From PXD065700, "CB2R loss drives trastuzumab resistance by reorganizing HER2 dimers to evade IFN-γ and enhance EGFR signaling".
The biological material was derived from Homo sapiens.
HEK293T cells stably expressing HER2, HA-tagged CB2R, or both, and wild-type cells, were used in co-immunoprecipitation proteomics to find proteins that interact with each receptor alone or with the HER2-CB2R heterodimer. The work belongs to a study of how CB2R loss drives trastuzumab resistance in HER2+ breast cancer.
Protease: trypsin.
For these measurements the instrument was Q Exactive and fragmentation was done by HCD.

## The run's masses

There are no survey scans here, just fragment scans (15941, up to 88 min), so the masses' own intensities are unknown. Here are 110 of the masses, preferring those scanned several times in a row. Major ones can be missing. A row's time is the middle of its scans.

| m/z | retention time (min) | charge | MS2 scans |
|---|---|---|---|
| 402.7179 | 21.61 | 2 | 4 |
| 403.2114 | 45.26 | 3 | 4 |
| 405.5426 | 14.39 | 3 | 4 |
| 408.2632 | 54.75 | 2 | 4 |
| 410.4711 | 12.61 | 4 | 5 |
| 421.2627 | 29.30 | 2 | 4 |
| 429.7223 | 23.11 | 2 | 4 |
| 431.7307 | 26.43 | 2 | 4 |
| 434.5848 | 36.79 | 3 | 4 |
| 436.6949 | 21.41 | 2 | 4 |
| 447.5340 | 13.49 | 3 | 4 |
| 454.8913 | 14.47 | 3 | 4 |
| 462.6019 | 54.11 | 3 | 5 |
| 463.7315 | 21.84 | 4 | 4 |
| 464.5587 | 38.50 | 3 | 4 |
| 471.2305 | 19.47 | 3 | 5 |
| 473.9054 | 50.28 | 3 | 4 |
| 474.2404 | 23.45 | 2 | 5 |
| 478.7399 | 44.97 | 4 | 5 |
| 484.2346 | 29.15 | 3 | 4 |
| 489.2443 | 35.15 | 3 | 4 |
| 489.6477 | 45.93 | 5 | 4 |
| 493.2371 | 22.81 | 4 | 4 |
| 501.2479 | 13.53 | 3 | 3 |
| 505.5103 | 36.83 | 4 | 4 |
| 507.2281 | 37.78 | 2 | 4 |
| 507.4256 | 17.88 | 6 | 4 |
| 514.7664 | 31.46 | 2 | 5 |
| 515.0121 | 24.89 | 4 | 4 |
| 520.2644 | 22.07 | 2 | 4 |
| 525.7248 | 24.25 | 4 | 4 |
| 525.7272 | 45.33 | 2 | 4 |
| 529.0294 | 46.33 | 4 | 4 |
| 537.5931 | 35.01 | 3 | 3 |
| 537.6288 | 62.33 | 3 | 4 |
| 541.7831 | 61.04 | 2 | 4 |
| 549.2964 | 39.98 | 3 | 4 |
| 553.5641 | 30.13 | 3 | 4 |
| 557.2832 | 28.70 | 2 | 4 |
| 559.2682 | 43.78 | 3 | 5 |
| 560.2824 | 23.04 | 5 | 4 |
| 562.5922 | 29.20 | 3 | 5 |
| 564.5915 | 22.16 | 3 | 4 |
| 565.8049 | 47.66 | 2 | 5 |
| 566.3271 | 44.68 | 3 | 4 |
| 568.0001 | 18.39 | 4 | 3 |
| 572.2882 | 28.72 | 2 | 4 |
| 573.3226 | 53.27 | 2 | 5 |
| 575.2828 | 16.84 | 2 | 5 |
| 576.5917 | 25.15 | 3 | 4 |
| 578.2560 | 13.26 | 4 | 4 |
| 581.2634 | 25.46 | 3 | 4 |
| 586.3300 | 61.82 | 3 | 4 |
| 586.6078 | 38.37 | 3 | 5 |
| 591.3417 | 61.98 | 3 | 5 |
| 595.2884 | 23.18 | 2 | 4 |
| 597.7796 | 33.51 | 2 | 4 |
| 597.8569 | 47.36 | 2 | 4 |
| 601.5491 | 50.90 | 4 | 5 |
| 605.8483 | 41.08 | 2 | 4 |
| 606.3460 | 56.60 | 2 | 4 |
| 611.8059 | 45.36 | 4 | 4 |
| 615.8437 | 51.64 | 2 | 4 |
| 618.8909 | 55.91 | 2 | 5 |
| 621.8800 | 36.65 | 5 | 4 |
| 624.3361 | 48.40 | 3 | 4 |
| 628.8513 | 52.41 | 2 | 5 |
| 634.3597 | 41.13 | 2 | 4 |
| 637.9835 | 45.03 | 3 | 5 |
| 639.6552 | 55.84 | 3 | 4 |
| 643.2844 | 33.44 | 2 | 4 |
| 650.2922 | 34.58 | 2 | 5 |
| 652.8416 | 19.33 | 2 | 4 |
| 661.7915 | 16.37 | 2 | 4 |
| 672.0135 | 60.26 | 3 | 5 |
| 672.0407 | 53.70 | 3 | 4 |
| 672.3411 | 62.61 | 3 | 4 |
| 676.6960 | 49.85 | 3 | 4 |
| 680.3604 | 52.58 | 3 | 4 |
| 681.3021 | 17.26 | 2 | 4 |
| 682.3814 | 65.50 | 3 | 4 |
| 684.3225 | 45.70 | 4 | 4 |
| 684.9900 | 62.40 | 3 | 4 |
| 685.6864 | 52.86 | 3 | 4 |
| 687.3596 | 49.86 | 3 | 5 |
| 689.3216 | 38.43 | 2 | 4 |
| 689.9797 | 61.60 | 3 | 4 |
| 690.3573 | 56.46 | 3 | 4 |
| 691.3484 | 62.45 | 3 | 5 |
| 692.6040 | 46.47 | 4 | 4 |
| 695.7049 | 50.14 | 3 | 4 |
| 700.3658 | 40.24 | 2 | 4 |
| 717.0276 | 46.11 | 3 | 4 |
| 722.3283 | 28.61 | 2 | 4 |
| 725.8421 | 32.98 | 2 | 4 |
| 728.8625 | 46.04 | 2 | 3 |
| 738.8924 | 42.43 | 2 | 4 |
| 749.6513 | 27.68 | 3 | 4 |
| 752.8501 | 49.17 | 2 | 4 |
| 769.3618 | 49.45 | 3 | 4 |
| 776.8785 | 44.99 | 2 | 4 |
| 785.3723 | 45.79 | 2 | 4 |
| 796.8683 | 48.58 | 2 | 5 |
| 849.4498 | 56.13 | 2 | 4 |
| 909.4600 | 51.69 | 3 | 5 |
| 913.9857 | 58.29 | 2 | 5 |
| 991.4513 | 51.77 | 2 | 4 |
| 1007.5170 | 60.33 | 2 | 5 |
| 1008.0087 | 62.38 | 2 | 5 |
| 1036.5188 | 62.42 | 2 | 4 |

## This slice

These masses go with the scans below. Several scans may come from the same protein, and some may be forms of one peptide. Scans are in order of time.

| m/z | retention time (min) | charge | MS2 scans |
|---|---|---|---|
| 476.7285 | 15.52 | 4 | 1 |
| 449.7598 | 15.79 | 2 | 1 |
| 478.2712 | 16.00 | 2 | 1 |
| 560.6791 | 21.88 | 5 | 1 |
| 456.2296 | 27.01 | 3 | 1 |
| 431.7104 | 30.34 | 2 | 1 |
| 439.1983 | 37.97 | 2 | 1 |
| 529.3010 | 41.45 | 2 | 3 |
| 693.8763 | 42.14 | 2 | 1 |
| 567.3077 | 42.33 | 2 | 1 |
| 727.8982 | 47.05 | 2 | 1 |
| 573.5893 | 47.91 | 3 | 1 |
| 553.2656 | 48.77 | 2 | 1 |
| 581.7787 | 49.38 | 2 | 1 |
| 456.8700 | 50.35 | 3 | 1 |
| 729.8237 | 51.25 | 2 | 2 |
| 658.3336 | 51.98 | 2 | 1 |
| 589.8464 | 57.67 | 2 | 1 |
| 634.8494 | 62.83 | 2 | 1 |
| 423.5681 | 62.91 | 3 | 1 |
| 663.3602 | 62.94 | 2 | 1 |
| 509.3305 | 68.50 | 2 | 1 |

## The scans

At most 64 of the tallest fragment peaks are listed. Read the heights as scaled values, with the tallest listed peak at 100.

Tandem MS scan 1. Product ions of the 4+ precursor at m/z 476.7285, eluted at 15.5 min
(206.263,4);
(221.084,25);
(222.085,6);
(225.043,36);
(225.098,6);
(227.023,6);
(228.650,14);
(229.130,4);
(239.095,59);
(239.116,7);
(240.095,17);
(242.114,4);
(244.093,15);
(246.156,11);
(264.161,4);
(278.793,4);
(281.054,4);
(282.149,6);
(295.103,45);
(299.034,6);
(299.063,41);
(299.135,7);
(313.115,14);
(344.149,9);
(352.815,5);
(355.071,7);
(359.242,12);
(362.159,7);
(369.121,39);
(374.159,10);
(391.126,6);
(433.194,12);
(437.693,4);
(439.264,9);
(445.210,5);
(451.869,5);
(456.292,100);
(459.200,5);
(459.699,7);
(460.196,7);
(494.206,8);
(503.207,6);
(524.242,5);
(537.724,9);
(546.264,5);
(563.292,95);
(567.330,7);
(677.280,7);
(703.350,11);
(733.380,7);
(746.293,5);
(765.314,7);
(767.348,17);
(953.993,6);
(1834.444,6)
Putative IDs:
- SHHAPM[+15.9949]SPGSSGGGGQPLAR	highly likely
Source protein: AT-rich interactive domain-containing protein 1A (ARID1A, O14497)
Ion assignments: y2 at 246.156, y3 at 359.242, y4 at 456.292, y4^2 at 228.650, b2 at 225.098, b3 at 362.159, b4 at 433.194, b6 at 677.280, b9^2 at 459.699, y2-NH3 at 229.130, y4-NH3 at 439.264, y5-NH3 at 567.330, b3-H2O at 344.149, b10-H2O^2 at 494.206, b11-H2O^2 at 537.724, int. SPG at 242.114, b9^2 M+1 at 460.196

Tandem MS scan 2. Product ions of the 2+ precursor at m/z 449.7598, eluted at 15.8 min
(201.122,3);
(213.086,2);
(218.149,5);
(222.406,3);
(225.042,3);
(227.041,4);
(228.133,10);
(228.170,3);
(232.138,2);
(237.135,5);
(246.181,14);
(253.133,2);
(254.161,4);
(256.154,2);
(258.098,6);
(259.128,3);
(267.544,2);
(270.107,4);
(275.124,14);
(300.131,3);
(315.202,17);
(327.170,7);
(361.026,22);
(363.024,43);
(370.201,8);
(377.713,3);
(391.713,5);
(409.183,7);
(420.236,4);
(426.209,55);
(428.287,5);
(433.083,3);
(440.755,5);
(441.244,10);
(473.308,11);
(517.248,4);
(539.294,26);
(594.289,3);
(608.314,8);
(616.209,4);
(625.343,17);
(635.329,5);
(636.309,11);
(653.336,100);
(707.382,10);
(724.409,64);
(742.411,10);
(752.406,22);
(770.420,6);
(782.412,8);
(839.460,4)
Putative IDs:
- RPGDLNVK	almost certain
Source protein: SWI/SNF-related matrix-associated actin-dependent regulator of chromatin subfamily D member 2 (SMARCD2, Q92925)
Ion assignments: y2 at 246.181, y4 at 473.308, y7 at 742.411, b2 at 254.161, b4 at 426.209, b5 at 539.294, b6 at 653.336, b6^2 at 327.170, b7 at 752.406, y2-H2O at 228.170, b2-NH3 at 237.135, b4-NH3 at 409.183, b6-H2O at 635.329, b6-NH3 at 636.309, a6 at 625.343, a7 at 724.409, prec-H2O^2 at 440.755, prec-NH3^2 at 441.244, int. LN at 228.133, int. PGD at 270.107

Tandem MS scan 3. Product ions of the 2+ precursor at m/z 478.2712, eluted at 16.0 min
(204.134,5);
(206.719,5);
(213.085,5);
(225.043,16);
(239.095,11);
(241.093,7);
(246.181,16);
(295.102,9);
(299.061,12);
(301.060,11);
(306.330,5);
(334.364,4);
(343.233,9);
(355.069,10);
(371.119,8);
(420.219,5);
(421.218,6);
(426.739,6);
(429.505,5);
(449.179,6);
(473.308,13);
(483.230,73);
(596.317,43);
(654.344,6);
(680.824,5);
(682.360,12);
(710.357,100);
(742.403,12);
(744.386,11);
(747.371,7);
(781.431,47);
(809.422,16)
Against scan 2, this peptide measures about 57.02 Da heavier. Shared peaks include scan 2's y2, y4 and y7. Moved by the same mass: scan 2's b4 to 483.230, b5 to 596.317, b6 to 710.357, b7 to 809.422.
Putative IDs:
- [+57.0215]-RPGDLNVK	highly likely
Source protein: SWI/SNF-related matrix-associated actin-dependent regulator of chromatin subfamily D member 2 (SMARCD2, Q92925)
Ion assignments: y2 at 246.181, y4 at 473.308, y7 at 742.403, b4 at 483.230, b5 at 596.317, b6 at 710.357, b7 at 809.422, a6 at 682.360, a7 at 781.431

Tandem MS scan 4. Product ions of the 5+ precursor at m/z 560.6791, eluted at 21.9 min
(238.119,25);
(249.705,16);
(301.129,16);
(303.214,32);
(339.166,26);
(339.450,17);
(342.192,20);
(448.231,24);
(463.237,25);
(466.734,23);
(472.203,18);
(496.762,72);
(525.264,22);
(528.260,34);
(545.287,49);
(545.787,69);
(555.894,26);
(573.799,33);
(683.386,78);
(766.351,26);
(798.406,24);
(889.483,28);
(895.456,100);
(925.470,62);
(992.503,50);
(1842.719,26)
Putative IDs:
- KHVTTAEGTPGTTDQEGPPPDGPPEKR	highly likely
Source protein: AT-rich interactive domain-containing protein 1A (ARID1A, O14497)
Ion assignments: y2 at 303.214, y6 at 683.386, y6^2 at 342.192, y7 at 798.406, y8 at 895.456, y8^2 at 448.231, y9 at 992.503, y9^2 at 496.762, y10^2 at 545.287, y11^2 at 573.799, b9 at 925.470, b9^2 at 463.237, int. PGTTD at 472.203

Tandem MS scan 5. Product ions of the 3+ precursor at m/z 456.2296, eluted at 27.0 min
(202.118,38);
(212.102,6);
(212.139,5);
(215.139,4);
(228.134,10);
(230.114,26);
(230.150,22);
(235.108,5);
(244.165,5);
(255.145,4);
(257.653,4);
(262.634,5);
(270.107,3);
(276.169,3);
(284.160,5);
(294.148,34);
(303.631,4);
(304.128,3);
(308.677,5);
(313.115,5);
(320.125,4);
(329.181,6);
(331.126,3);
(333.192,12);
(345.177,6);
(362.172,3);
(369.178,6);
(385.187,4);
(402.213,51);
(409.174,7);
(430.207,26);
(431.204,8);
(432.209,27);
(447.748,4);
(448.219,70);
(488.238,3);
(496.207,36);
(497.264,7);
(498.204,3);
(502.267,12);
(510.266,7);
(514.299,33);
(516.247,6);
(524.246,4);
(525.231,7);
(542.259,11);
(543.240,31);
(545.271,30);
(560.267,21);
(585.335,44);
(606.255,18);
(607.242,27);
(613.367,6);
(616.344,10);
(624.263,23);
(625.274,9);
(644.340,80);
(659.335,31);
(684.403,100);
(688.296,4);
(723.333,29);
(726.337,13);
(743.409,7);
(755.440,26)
Putative IDs:
- KFGDPVVQSDM[+15.9949]K	almost certain
Source protein: Heat shock 70 kDa protein 1A (HSPA1A, P0DMV8)
Ion assignments: y2 at 294.148, y3 at 409.174, y4 at 496.207, y5 at 624.263, y6 at 723.333, y6^2 at 362.172, b2 at 276.169, b3 at 333.192, b4 at 448.219, b5 at 545.271, b6 at 644.340, b7 at 743.409, y2-CH4SO at 230.150, y3-CH4SO at 345.177, y4-CH4SO at 432.209, y5-CH4SO at 560.267, y5-H2O at 606.255, y5-NH3 at 607.242, y5-H2O^2 at 303.631, y6-CH4SO at 659.335, b4-H2O at 430.207, a6 at 616.344, int. GDP at 270.107, int. QSD-H2O at 313.115, int. FGD at 320.125, int. QSD at 331.126, int. GDPV at 369.178

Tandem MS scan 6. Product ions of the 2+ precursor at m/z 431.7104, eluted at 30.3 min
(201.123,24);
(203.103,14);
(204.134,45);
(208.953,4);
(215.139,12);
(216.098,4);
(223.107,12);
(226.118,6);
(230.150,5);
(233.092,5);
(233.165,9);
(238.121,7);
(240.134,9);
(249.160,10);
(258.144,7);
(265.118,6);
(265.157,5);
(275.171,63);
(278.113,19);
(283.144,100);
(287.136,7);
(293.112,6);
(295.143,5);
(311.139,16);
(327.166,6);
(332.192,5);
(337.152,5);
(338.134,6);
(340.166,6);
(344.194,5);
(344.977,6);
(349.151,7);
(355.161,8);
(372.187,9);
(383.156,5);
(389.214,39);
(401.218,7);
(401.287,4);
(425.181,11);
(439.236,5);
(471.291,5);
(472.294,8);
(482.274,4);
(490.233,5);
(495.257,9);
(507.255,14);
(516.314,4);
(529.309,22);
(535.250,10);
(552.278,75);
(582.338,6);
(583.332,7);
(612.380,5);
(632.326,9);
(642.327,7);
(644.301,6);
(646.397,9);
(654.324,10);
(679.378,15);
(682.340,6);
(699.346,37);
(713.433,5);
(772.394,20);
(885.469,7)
Putative IDs:
- YFGYGQK	almost certain
Source protein: Vitamin D 25-hydroxylase (CYP2R1, Q6VVX0)
Ion assignments: y2 at 275.171, y3 at 332.192, y4 at 495.257, y5 at 552.278, y6 at 699.346, b2 at 311.139, y2-NH3 at 258.144, y5-NH3 at 535.250, a2 at 283.144, a3 at 340.166, int. GYG at 278.113, int. YGQ at 349.151, int. FGYG at 425.181

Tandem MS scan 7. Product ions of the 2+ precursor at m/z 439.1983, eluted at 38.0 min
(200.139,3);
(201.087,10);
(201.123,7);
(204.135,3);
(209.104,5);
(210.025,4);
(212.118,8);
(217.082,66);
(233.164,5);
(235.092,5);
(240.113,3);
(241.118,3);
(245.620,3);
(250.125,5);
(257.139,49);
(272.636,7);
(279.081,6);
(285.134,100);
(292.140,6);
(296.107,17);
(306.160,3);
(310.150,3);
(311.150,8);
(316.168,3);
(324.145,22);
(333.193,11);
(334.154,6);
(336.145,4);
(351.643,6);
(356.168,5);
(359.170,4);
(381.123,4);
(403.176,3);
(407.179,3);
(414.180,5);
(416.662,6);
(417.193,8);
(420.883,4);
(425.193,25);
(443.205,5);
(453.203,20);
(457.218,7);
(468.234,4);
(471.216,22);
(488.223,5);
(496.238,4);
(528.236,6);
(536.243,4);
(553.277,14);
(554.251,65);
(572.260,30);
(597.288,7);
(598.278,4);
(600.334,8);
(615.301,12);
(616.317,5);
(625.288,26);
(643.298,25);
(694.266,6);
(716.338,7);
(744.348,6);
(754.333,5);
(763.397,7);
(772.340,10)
Putative IDs:
- HFWTAES	almost certain
Source protein: Isoform 2 of Ubiquitin-associated protein 2-like (UBAP2L, Q14157-1)
Ion assignments: y2 at 235.092, y4 at 407.179, b2 at 285.134, b3 at 471.216, b4 at 572.260, b5 at 643.298, b6 at 772.340, y2-H2O at 217.082, b3-H2O at 453.203, b4-H2O at 554.251, b5-H2O at 625.288, b6-H2O at 754.333, a2 at 257.139, a5 at 615.301, a6 at 744.348, int. AE at 201.087, int. FW-CO at 306.160, int. FW at 334.154, int. WTA at 359.170

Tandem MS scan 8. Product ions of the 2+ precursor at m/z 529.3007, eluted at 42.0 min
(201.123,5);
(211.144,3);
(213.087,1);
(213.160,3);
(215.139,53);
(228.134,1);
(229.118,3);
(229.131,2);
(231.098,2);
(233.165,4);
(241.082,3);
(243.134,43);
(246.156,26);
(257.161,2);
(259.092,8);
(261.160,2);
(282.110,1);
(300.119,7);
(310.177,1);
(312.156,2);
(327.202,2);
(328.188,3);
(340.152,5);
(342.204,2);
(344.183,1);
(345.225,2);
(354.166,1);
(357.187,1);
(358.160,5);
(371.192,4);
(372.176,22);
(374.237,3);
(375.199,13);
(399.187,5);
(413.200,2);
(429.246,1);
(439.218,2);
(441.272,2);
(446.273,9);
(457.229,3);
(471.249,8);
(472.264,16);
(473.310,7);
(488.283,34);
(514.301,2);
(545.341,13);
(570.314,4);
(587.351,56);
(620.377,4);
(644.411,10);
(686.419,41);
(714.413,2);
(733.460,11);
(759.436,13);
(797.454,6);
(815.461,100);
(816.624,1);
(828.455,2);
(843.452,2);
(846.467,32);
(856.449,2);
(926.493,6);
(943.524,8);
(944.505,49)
Putative IDs:
- IEEVVLEAR	almost certain
Source protein: Glycogen debranching enzyme (AGL, P35573)
Ion assignments: y2 at 246.156, y3 at 375.199, y4 at 488.283, y5 at 587.351, y6 at 686.419, y7 at 815.461, y8 at 944.505, b2 at 243.134, b3 at 372.176, b4 at 471.249, b5 at 570.314, y2-NH3 at 229.131, y3-H2O at 357.187, y7-H2O at 797.454, y8-H2O at 926.493, b3-H2O at 354.166, a2 at 215.139, a3 at 344.183, int. EV-CO at 201.123, int. VL at 213.160, int. EV at 229.118, int. EE-CO at 231.098, int. EE-H2O at 241.082, int. EE at 259.092, int. EVV-H2O at 310.177, int. EVV at 328.188, int. EEV-H2O at 340.152, int. VLE at 342.204, int. EEV at 358.160, int. EVVL at 441.272, int. EEVV at 457.229

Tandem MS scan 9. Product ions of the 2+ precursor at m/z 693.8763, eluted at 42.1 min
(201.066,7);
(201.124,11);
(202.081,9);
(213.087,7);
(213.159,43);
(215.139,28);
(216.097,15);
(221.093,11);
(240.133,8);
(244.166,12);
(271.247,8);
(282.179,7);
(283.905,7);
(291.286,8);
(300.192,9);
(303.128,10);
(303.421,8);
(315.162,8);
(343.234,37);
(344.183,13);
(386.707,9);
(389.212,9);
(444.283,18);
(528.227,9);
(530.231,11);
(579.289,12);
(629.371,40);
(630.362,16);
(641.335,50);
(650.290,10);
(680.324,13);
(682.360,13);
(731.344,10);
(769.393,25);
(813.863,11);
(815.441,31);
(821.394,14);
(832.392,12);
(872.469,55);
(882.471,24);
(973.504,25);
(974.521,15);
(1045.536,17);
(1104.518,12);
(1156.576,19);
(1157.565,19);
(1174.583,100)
Putative IDs:
- VLSNTGWGQTPVK	almost certain
Source protein: Trinucleotide repeat-containing gene 6C protein (TNRC6C, Q9HCJ0)
Ion assignments: y3 at 343.234, y4 at 444.283, y7 at 815.441, y8 at 872.469, y9 at 973.504, y11 at 1174.583, b2 at 213.159, b3 at 300.192, y11-H2O at 1156.576, y11-NH3 at 1157.565, b3-H2O at 282.179, int. LS at 201.124, int. SN at 202.081, int. NT at 216.097, int. SNT at 303.128

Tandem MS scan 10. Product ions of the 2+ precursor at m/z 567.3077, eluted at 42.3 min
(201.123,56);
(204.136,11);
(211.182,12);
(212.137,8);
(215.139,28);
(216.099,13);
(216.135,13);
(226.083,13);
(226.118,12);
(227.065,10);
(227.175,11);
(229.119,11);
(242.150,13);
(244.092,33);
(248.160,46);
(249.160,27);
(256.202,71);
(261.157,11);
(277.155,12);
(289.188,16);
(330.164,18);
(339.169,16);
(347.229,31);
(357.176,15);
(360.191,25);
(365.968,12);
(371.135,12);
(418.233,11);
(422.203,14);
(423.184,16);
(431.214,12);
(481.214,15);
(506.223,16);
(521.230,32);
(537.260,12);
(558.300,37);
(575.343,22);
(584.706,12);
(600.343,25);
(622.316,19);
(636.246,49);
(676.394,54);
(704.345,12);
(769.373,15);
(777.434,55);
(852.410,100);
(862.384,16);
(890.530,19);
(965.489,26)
Putative IDs:
- QDLTTLDVTK	almost certain
Source protein: Eukaryotic translation initiation factor 2 subunit 3 (EIF2S3, P41091) (or a close relative)
Ion assignments: y2 at 248.160, y3 at 347.229, y5 at 575.343, y6 at 676.394, y7 at 777.434, y8 at 890.530, b2 at 244.092, b3 at 357.176, b2-H2O at 226.083, b2-NH3 at 227.065, b3-H2O at 339.169, b7-H2O at 769.373, a2 at 216.099, prec-H2O^2 at 558.300, int. DLT at 330.164, int. DLTT at 431.214

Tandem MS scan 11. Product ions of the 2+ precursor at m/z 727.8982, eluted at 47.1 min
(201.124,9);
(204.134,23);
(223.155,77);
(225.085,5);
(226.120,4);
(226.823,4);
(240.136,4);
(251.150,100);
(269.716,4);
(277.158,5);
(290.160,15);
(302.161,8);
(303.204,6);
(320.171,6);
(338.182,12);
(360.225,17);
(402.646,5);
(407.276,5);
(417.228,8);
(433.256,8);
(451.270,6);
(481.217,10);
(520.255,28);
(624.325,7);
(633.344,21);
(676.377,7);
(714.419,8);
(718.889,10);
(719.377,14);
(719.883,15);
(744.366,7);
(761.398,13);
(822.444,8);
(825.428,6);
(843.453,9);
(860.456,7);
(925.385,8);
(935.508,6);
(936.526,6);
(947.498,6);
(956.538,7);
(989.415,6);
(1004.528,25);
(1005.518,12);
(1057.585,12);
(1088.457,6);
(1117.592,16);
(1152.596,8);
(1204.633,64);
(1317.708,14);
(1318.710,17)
Putative IDs:
- HLSLGSVQLC[+57.0215]GVGK	almost certain
Source protein: Glycogen debranching enzyme (AGL, P35573)
Ion assignments: y2 at 204.134, y3 at 303.204, y4 at 360.225, y5 at 520.255, y6 at 633.344, y7 at 761.398, y8 at 860.456, y9 at 947.498, y10 at 1004.528, y11 at 1117.592, y12 at 1204.633, y13 at 1317.708, b2 at 251.150, b3 at 338.182, b4 at 451.270, b8 at 822.444, b11 at 1152.596, y7-NH3 at 744.366, y8-NH3 at 843.453, b3-H2O at 320.171, b4-H2O at 433.256, b7-H2O at 676.377, a2 at 223.155, prec-H2O^2 at 718.889, prec-NH3^2 at 719.377, int. LS at 201.124, prec-NH3^2 M+1 at 719.883, y13 M+1 at 1318.710

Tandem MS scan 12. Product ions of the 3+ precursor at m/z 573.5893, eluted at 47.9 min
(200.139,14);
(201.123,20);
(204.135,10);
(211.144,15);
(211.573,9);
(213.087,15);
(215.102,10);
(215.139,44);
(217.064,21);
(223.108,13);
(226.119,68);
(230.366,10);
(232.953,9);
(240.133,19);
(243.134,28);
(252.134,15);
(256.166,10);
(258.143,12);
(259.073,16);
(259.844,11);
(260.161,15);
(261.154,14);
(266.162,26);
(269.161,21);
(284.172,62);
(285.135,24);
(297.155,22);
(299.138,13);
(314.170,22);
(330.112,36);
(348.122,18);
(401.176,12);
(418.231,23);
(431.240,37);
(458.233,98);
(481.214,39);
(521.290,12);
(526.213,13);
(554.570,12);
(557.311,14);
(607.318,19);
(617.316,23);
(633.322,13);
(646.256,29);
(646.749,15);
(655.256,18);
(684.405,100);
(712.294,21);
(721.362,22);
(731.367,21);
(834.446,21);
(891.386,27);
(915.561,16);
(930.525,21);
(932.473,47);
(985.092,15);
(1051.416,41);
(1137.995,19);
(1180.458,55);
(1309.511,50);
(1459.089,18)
Putative IDs:
- GPAAIEEC[+57.0215]C[+57.0215]NWFHK	almost certain
Source protein: Glycogen debranching enzyme (AGL, P35573)
Ion assignments: y2 at 284.172, y3 at 431.240, y4 at 617.316, y5 at 731.367, y6 at 891.386, y7 at 1051.416, y7^2 at 526.213, y8 at 1180.458, y9 at 1309.511, y9^2 at 655.256, b3 at 226.119, b4 at 297.155, y2-H2O at 266.162, y9-H2O^2 at 646.256, y9-NH3^2 at 646.749, a4 at 269.161, int. PAA at 240.133, int. AAI at 256.166
Probably mixed in: VDVINFAQNK [z=2] - b2 at 215.102, y2 at 261.154, b3 at 314.170, y5 at 607.318, y6 at 721.362, y7 at 834.446

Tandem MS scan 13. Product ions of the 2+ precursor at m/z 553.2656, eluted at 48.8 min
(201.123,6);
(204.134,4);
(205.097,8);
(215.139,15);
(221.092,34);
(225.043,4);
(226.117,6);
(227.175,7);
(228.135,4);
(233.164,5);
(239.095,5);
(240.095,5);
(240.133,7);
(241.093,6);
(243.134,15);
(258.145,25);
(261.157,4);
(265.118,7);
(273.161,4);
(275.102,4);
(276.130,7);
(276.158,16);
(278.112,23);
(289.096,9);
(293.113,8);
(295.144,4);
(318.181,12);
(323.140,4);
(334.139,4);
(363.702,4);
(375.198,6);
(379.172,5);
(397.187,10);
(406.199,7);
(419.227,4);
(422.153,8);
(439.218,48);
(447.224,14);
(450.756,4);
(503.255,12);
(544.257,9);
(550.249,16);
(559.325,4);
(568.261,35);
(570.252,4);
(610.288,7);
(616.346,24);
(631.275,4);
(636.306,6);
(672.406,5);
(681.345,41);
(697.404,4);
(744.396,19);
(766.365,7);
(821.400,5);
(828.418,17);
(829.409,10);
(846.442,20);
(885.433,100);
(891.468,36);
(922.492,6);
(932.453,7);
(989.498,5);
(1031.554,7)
Putative IDs:
- GYGFIEYEK	almost certain
Source protein: Poly(U)-binding-splicing factor PUF60 (PUF60, Q9UHX1)
Ion assignments: y2 at 276.158, y3 at 439.218, y4 at 568.261, y5 at 681.345, y6 at 828.418, y7 at 885.433, b2 at 221.092, b3 at 278.112, y2-H2O at 258.145, y4-H2O at 550.249, y6-NH3^2 at 406.199, prec-H2O^2 at 544.257, int. GF at 205.097, int. IE-CO at 215.139, int. FI-CO at 233.164, int. IE at 243.134, int. FI at 261.157, int. EY-CO at 265.118, int. EY-H2O at 275.102, int. EY at 293.113, int. GFI at 318.181, int. EYE at 422.153, int. GFIE at 447.224

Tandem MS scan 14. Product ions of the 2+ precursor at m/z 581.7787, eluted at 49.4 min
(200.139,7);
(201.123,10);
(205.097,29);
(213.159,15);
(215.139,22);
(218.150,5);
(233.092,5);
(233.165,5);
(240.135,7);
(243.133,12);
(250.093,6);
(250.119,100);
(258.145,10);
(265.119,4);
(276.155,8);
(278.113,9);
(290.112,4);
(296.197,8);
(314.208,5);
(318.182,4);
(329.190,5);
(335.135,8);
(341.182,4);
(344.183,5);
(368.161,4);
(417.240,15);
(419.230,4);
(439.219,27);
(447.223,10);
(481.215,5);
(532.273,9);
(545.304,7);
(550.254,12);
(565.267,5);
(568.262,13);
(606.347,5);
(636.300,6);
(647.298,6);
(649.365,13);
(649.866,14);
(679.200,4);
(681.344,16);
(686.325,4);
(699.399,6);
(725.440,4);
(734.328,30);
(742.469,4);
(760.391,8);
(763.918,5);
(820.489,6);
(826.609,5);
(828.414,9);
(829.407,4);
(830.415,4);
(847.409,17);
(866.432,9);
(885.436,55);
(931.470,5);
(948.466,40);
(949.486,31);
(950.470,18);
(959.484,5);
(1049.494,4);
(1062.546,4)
Against scan 13, this peptide measures about 57.03 Da heavier. Shared peaks include that scan's y2, y3, y4, y5, y6 and y7. Shifted by that mass: scan 13's b2 to 278.113, b3 to 335.135.
Putative IDs:
- [+57.0215]-GYGFIEYEK	more likely than not
Source protein: Poly(U)-binding-splicing factor PUF60 (PUF60, Q9UHX1), if the peptide is right
Ion assignments: y2 at 276.155, y3 at 439.219, y4 at 568.262, y5 at 681.344, y6 at 828.414, y7 at 885.436, b2 at 278.113, b3 at 335.135, y2-H2O at 258.145, y4-H2O at 550.254, a2 at 250.119, int. GFI at 318.182, int. YGF at 368.161, int. GFIE at 447.223

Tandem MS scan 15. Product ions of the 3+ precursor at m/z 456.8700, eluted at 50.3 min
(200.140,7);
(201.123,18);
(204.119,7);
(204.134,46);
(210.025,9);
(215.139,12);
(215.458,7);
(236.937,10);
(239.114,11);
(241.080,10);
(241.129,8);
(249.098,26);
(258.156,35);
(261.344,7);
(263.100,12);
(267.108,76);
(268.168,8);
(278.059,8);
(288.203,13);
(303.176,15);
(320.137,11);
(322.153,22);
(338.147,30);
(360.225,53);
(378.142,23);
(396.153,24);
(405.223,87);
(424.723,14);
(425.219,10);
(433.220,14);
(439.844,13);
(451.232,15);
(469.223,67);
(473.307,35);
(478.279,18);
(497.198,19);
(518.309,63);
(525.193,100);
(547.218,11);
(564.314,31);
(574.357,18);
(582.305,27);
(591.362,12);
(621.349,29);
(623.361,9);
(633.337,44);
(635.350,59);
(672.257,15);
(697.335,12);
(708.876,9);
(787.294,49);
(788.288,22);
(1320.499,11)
Putative IDs:
- HEEEFDLFM[+15.9949]R	almost certain
Source protein: SWI/SNF-related matrix-associated actin-dependent regulator of chromatin subfamily A member 4 (SMARCA4, P51532)
Ion assignments: y2 at 322.153, y3 at 469.223, y4 at 582.305, y5 at 697.335, b2 at 267.108, b3 at 396.153, b4 at 525.193, b4^2 at 263.100, b5 at 672.257, b6 at 787.294, y2-CH4SO at 258.156, y3-CH4SO at 405.223, y4-CH4SO at 518.309, y5-CH4SO at 633.337, b2-H2O at 249.098, b3-H2O at 378.142, a2 at 239.114, a4 at 497.198

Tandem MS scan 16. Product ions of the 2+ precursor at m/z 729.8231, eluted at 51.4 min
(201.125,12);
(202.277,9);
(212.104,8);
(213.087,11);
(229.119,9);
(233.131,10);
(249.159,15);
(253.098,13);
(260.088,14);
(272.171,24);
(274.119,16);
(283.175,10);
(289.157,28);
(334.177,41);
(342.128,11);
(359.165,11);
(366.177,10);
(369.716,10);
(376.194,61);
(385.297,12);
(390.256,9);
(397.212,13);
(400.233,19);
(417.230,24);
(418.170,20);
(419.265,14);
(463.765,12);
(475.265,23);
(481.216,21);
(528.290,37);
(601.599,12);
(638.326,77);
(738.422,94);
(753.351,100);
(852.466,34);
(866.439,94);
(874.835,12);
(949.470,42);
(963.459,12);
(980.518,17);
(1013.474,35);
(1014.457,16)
Putative IDs:
- SGDWM[+15.9949]IDYVSNR	almost certain
Source protein: Glycogen debranching enzyme (AGL, P35573)
Ion assignments: y3 at 376.194, y4 at 475.265, y5 at 638.326, y6 at 753.351, y7 at 866.439, y8 at 1013.474, b3 at 260.088, y3-NH3 at 359.165, y8-CH4SO at 949.470, int. ID-CO at 201.125, int. ID at 229.119
Probably mixed in: VAYIPDEM[+15.9949]AAQQNPLQQPR [z=3] - y2 at 272.171, b3 at 334.177, y3 at 400.233, y4 at 528.290, y6 at 738.422, y7 at 852.466

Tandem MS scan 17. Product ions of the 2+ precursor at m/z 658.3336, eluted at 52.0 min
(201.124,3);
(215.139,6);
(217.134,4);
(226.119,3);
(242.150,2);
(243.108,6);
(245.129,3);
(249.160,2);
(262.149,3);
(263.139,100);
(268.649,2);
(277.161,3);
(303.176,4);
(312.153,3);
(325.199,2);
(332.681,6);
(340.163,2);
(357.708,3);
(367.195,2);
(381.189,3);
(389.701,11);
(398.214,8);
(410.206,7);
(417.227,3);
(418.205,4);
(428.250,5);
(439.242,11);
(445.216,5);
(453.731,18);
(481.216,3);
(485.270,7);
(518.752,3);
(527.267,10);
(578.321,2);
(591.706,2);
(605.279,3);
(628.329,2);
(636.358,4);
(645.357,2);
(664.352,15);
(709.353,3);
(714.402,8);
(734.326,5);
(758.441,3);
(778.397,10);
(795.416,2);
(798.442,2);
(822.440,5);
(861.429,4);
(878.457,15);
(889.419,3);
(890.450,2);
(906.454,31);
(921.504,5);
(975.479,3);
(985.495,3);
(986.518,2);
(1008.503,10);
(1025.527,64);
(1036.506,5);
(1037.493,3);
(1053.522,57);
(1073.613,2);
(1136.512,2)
Putative IDs:
- RPAGGPQNQFPF	almost certain
Source protein: AT-rich interactive domain-containing protein 1A (ARID1A, O14497)
Ion assignments: y2 at 263.139, y3 at 410.206, b3 at 325.199, b5 at 439.242, b6^2 at 268.649, b7 at 664.352, b7^2 at 332.681, b8 at 778.397, b8^2 at 389.701, b9 at 906.454, b9^2 at 453.731, b10 at 1053.522, b10^2 at 527.267, y2-H2O at 245.129, b8-NH3^2 at 381.189, b9-NH3 at 889.419, b9-NH3^2 at 445.216, b10-NH3 at 1036.506, b10-NH3^2 at 518.752, a7 at 636.358, a9 at 878.457, a10 at 1025.527, int. PQ at 226.119, int. QN at 243.108, int. PQN at 340.163

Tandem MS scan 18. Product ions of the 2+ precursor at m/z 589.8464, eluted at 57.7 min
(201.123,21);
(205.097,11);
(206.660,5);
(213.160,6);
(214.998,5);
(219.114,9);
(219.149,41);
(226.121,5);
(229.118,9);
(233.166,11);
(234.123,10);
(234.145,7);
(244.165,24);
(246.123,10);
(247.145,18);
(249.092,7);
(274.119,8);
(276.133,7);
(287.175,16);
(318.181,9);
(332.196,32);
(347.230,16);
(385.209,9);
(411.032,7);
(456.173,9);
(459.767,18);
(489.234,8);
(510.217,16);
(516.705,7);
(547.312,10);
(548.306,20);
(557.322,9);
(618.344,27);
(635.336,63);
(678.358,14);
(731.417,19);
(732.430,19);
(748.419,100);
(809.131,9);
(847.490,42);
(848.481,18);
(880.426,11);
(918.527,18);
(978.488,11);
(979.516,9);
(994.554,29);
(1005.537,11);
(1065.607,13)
Putative IDs:
- LAFVLSSNSLK	almost certain
Source protein: Kelch-like protein 13 (KLHL13, Q9P2N7) (or a close relative)
Ion assignments: y3 at 347.230, y5 at 548.306, y6 at 635.336, y7 at 748.419, y8 at 847.490, y9 at 994.554, y10 at 1065.607, b3 at 332.196, int. AFV at 318.181

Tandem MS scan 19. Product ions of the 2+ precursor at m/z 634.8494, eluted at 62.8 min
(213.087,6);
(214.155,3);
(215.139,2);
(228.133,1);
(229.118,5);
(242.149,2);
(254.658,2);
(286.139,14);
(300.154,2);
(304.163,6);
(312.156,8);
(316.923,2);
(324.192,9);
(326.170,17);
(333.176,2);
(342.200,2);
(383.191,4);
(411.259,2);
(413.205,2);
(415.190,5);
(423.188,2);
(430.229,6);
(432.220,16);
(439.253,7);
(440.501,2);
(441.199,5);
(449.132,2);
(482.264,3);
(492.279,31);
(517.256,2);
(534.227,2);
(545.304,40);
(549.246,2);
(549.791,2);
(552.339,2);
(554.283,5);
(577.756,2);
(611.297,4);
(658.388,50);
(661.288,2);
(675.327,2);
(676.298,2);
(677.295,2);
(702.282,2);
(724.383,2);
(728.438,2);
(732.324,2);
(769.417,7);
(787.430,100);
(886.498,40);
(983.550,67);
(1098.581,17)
Putative IDs:
- GLDPVEILQER	almost certain
Source protein: SWI/SNF-related matrix-associated actin-dependent regulator of chromatin subfamily A member 4 (SMARCA4, P51532) (or a close relative)
Ion assignments: y2 at 304.163, y3 at 432.220, y4 at 545.304, y5 at 658.388, y6 at 787.430, y7 at 886.498, y8 at 983.550, y8^2 at 492.279, y9 at 1098.581, y9^2 at 549.791, b3 at 286.139, b4 at 383.191, b5 at 482.264, b6 at 611.297, b7 at 724.383, y3-NH3 at 415.190, y6-H2O at 769.417, int. DP at 213.087, int. LQ-CO at 214.155, int. LD at 229.118, int. LQ at 242.149, int. DPV at 312.156, int. VEI-H2O at 324.192, int. LDP at 326.170, int. VEI at 342.200, int. PVEI at 439.253, int. DPVE at 441.199, int. PVEIL at 552.339

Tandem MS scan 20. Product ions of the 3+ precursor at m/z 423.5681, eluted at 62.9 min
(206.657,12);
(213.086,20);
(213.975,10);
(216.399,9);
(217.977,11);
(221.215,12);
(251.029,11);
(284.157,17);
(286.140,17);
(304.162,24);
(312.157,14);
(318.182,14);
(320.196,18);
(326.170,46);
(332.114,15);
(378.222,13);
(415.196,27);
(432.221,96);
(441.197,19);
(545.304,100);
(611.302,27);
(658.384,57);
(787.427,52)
The same neutral mass as scan 19, at another charge and at about the same time. The peaks in common include scan 19's b3, b6, y2, y3, y4, y5 and y6.
Putative IDs:
- GLDPVEILQER	almost certain
Source protein: SWI/SNF-related matrix-associated actin-dependent regulator of chromatin subfamily A member 4 (SMARCA4, P51532) (or a close relative)
Ion assignments: y2 at 304.162, y3 at 432.221, y4 at 545.304, y5 at 658.384, y6 at 787.427, b3 at 286.140, b6 at 611.302, y3-NH3 at 415.196, int. DP at 213.086, int. DPV at 312.157, int. LDP at 326.170, int. DPVE at 441.197

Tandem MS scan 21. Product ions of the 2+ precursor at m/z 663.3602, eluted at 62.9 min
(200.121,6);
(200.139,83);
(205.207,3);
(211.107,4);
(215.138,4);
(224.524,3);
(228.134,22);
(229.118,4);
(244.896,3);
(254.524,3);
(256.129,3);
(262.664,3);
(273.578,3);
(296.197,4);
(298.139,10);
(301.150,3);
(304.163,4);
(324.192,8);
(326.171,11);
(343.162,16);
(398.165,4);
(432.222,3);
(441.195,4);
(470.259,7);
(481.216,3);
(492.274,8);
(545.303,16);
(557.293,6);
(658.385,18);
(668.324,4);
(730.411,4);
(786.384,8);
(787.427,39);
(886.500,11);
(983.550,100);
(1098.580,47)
Relative to scan 19, this peptide measures about 57.02 Da heavier. The peaks in common include scan 19's y3, y4, y5, y6, y7, y8, y8^2 and y9. Moved by the same mass: that scan's b3 to 343.162, b6 to 668.324.
Putative IDs:
- [+57.0215]-GLDPVEILQER	more likely than not
Source protein: SWI/SNF-related matrix-associated actin-dependent regulator of chromatin subfamily A member 4 (SMARCA4, P51532) (or a close relative), if the peptide is right
Ion assignments: y2 at 304.163, y3 at 432.222, y4 at 545.303, y5 at 658.385, y6 at 787.427, y7 at 886.500, y8 at 983.550, y8^2 at 492.274, y9 at 1098.580, b2 at 228.134, b3 at 343.162, b6 at 668.324, a2 at 200.139, int. LD at 229.118, int. LDP at 326.171, int. DPVE at 441.195

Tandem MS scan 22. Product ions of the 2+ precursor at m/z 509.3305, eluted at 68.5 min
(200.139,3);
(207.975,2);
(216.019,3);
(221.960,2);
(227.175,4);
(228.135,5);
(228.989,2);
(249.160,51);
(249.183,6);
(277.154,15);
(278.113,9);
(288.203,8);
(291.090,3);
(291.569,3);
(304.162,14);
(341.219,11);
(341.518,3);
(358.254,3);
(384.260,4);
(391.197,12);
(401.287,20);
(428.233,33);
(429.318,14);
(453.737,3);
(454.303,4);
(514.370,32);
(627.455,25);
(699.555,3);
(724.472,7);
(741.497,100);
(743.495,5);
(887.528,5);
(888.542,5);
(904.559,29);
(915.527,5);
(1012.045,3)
Putative IDs:
- LYNLLLLR	almost certain
Source protein: Ubiquitin carboxyl-terminal hydrolase 15 (USP15, Q9Y4E8)
Ion assignments: y2 at 288.203, y3 at 401.287, y4 at 514.370, y5 at 627.455, y6 at 741.497, y7 at 904.559, b2 at 277.154, b3 at 391.197, y3-NH3 at 384.260, y6-NH3 at 724.472, y7-NH3 at 887.528, a2 at 249.160, int. NL-CO at 200.139, int. LL at 227.175, int. NL at 228.135, int. YN at 278.113, int. NLL at 341.219, int. NLLL at 454.303

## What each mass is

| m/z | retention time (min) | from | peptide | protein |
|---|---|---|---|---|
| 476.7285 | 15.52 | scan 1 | SHHAPM[+15.9949]SPGSSGGGGQPLAR | ARID1A |
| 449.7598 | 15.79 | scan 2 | RPGDLNVK | SMARCD2 |
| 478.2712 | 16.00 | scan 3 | [+57.0215]-RPGDLNVK | SMARCD2 |
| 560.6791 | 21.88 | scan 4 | KHVTTAEGTPGTTDQEGPPPDGPPEKR | ARID1A |
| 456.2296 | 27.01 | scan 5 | KFGDPVVQSDM[+15.9949]K | HSPA1A |
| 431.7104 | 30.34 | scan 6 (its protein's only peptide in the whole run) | YFGYGQK | CYP2R1 (rests on one peptide) |
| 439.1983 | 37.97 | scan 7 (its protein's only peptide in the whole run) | HFWTAES | UBAP2L (rests on one peptide) |
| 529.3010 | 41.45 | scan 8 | IEEVVLEAR | AGL |
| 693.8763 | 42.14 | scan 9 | VLSNTGWGQTPVK | TNRC6C |
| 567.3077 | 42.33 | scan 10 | QDLTTLDVTK | EIF2S3 (or a close relative) |
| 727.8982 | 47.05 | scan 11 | HLSLGSVQLC[+57.0215]GVGK | AGL |
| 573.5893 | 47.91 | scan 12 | GPAAIEEC[+57.0215]C[+57.0215]NWFHK | AGL |
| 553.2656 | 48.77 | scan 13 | GYGFIEYEK | PUF60 |
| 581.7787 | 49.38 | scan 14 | [+57.0215]-GYGFIEYEK (uncertain) | PUF60, if the peptide is right |
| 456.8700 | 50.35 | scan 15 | HEEEFDLFM[+15.9949]R | SMARCA4 |
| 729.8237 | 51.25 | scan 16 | SGDWM[+15.9949]IDYVSNR | AGL |
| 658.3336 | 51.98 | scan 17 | RPAGGPQNQFPF | ARID1A |
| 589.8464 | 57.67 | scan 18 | LAFVLSSNSLK | KLHL13 (or a close relative) |
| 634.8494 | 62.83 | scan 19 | GLDPVEILQER | SMARCA4 (or a close relative) |
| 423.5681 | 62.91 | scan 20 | GLDPVEILQER | SMARCA4 (or a close relative) |
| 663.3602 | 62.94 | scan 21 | [+57.0215]-GLDPVEILQER (uncertain) | SMARCA4 (or a close relative), if the peptide is right |
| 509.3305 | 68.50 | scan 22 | LYNLLLLR | USP15 |

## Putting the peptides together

- Scans 1, 4 and 17: 3 peptides of AT-rich interactive domain-containing protein 1A (ARID1A, O14497). These scans cover residues 357-376, 1446-1457 and 1880-1906 of its 2285 residues.
- Scans 8, 11, 12 and 16: 4 peptides of Glycogen debranching enzyme (AGL, P35573). These scans cover residues 363-376, 772-780, 962-973 and 1039-1052 of its 1532 residues.
- Scans 15, 19 and 20: 2 peptides of SWI/SNF-related matrix-associated actin-dependent regulator of chromatin subfamily A member 4 (SMARCA4, P51532). These scans cover residues 360-370 and 1309-1318 of its 1647 residues. 1 of the peptides could also come from a close relative. Scan 21 may belong here too.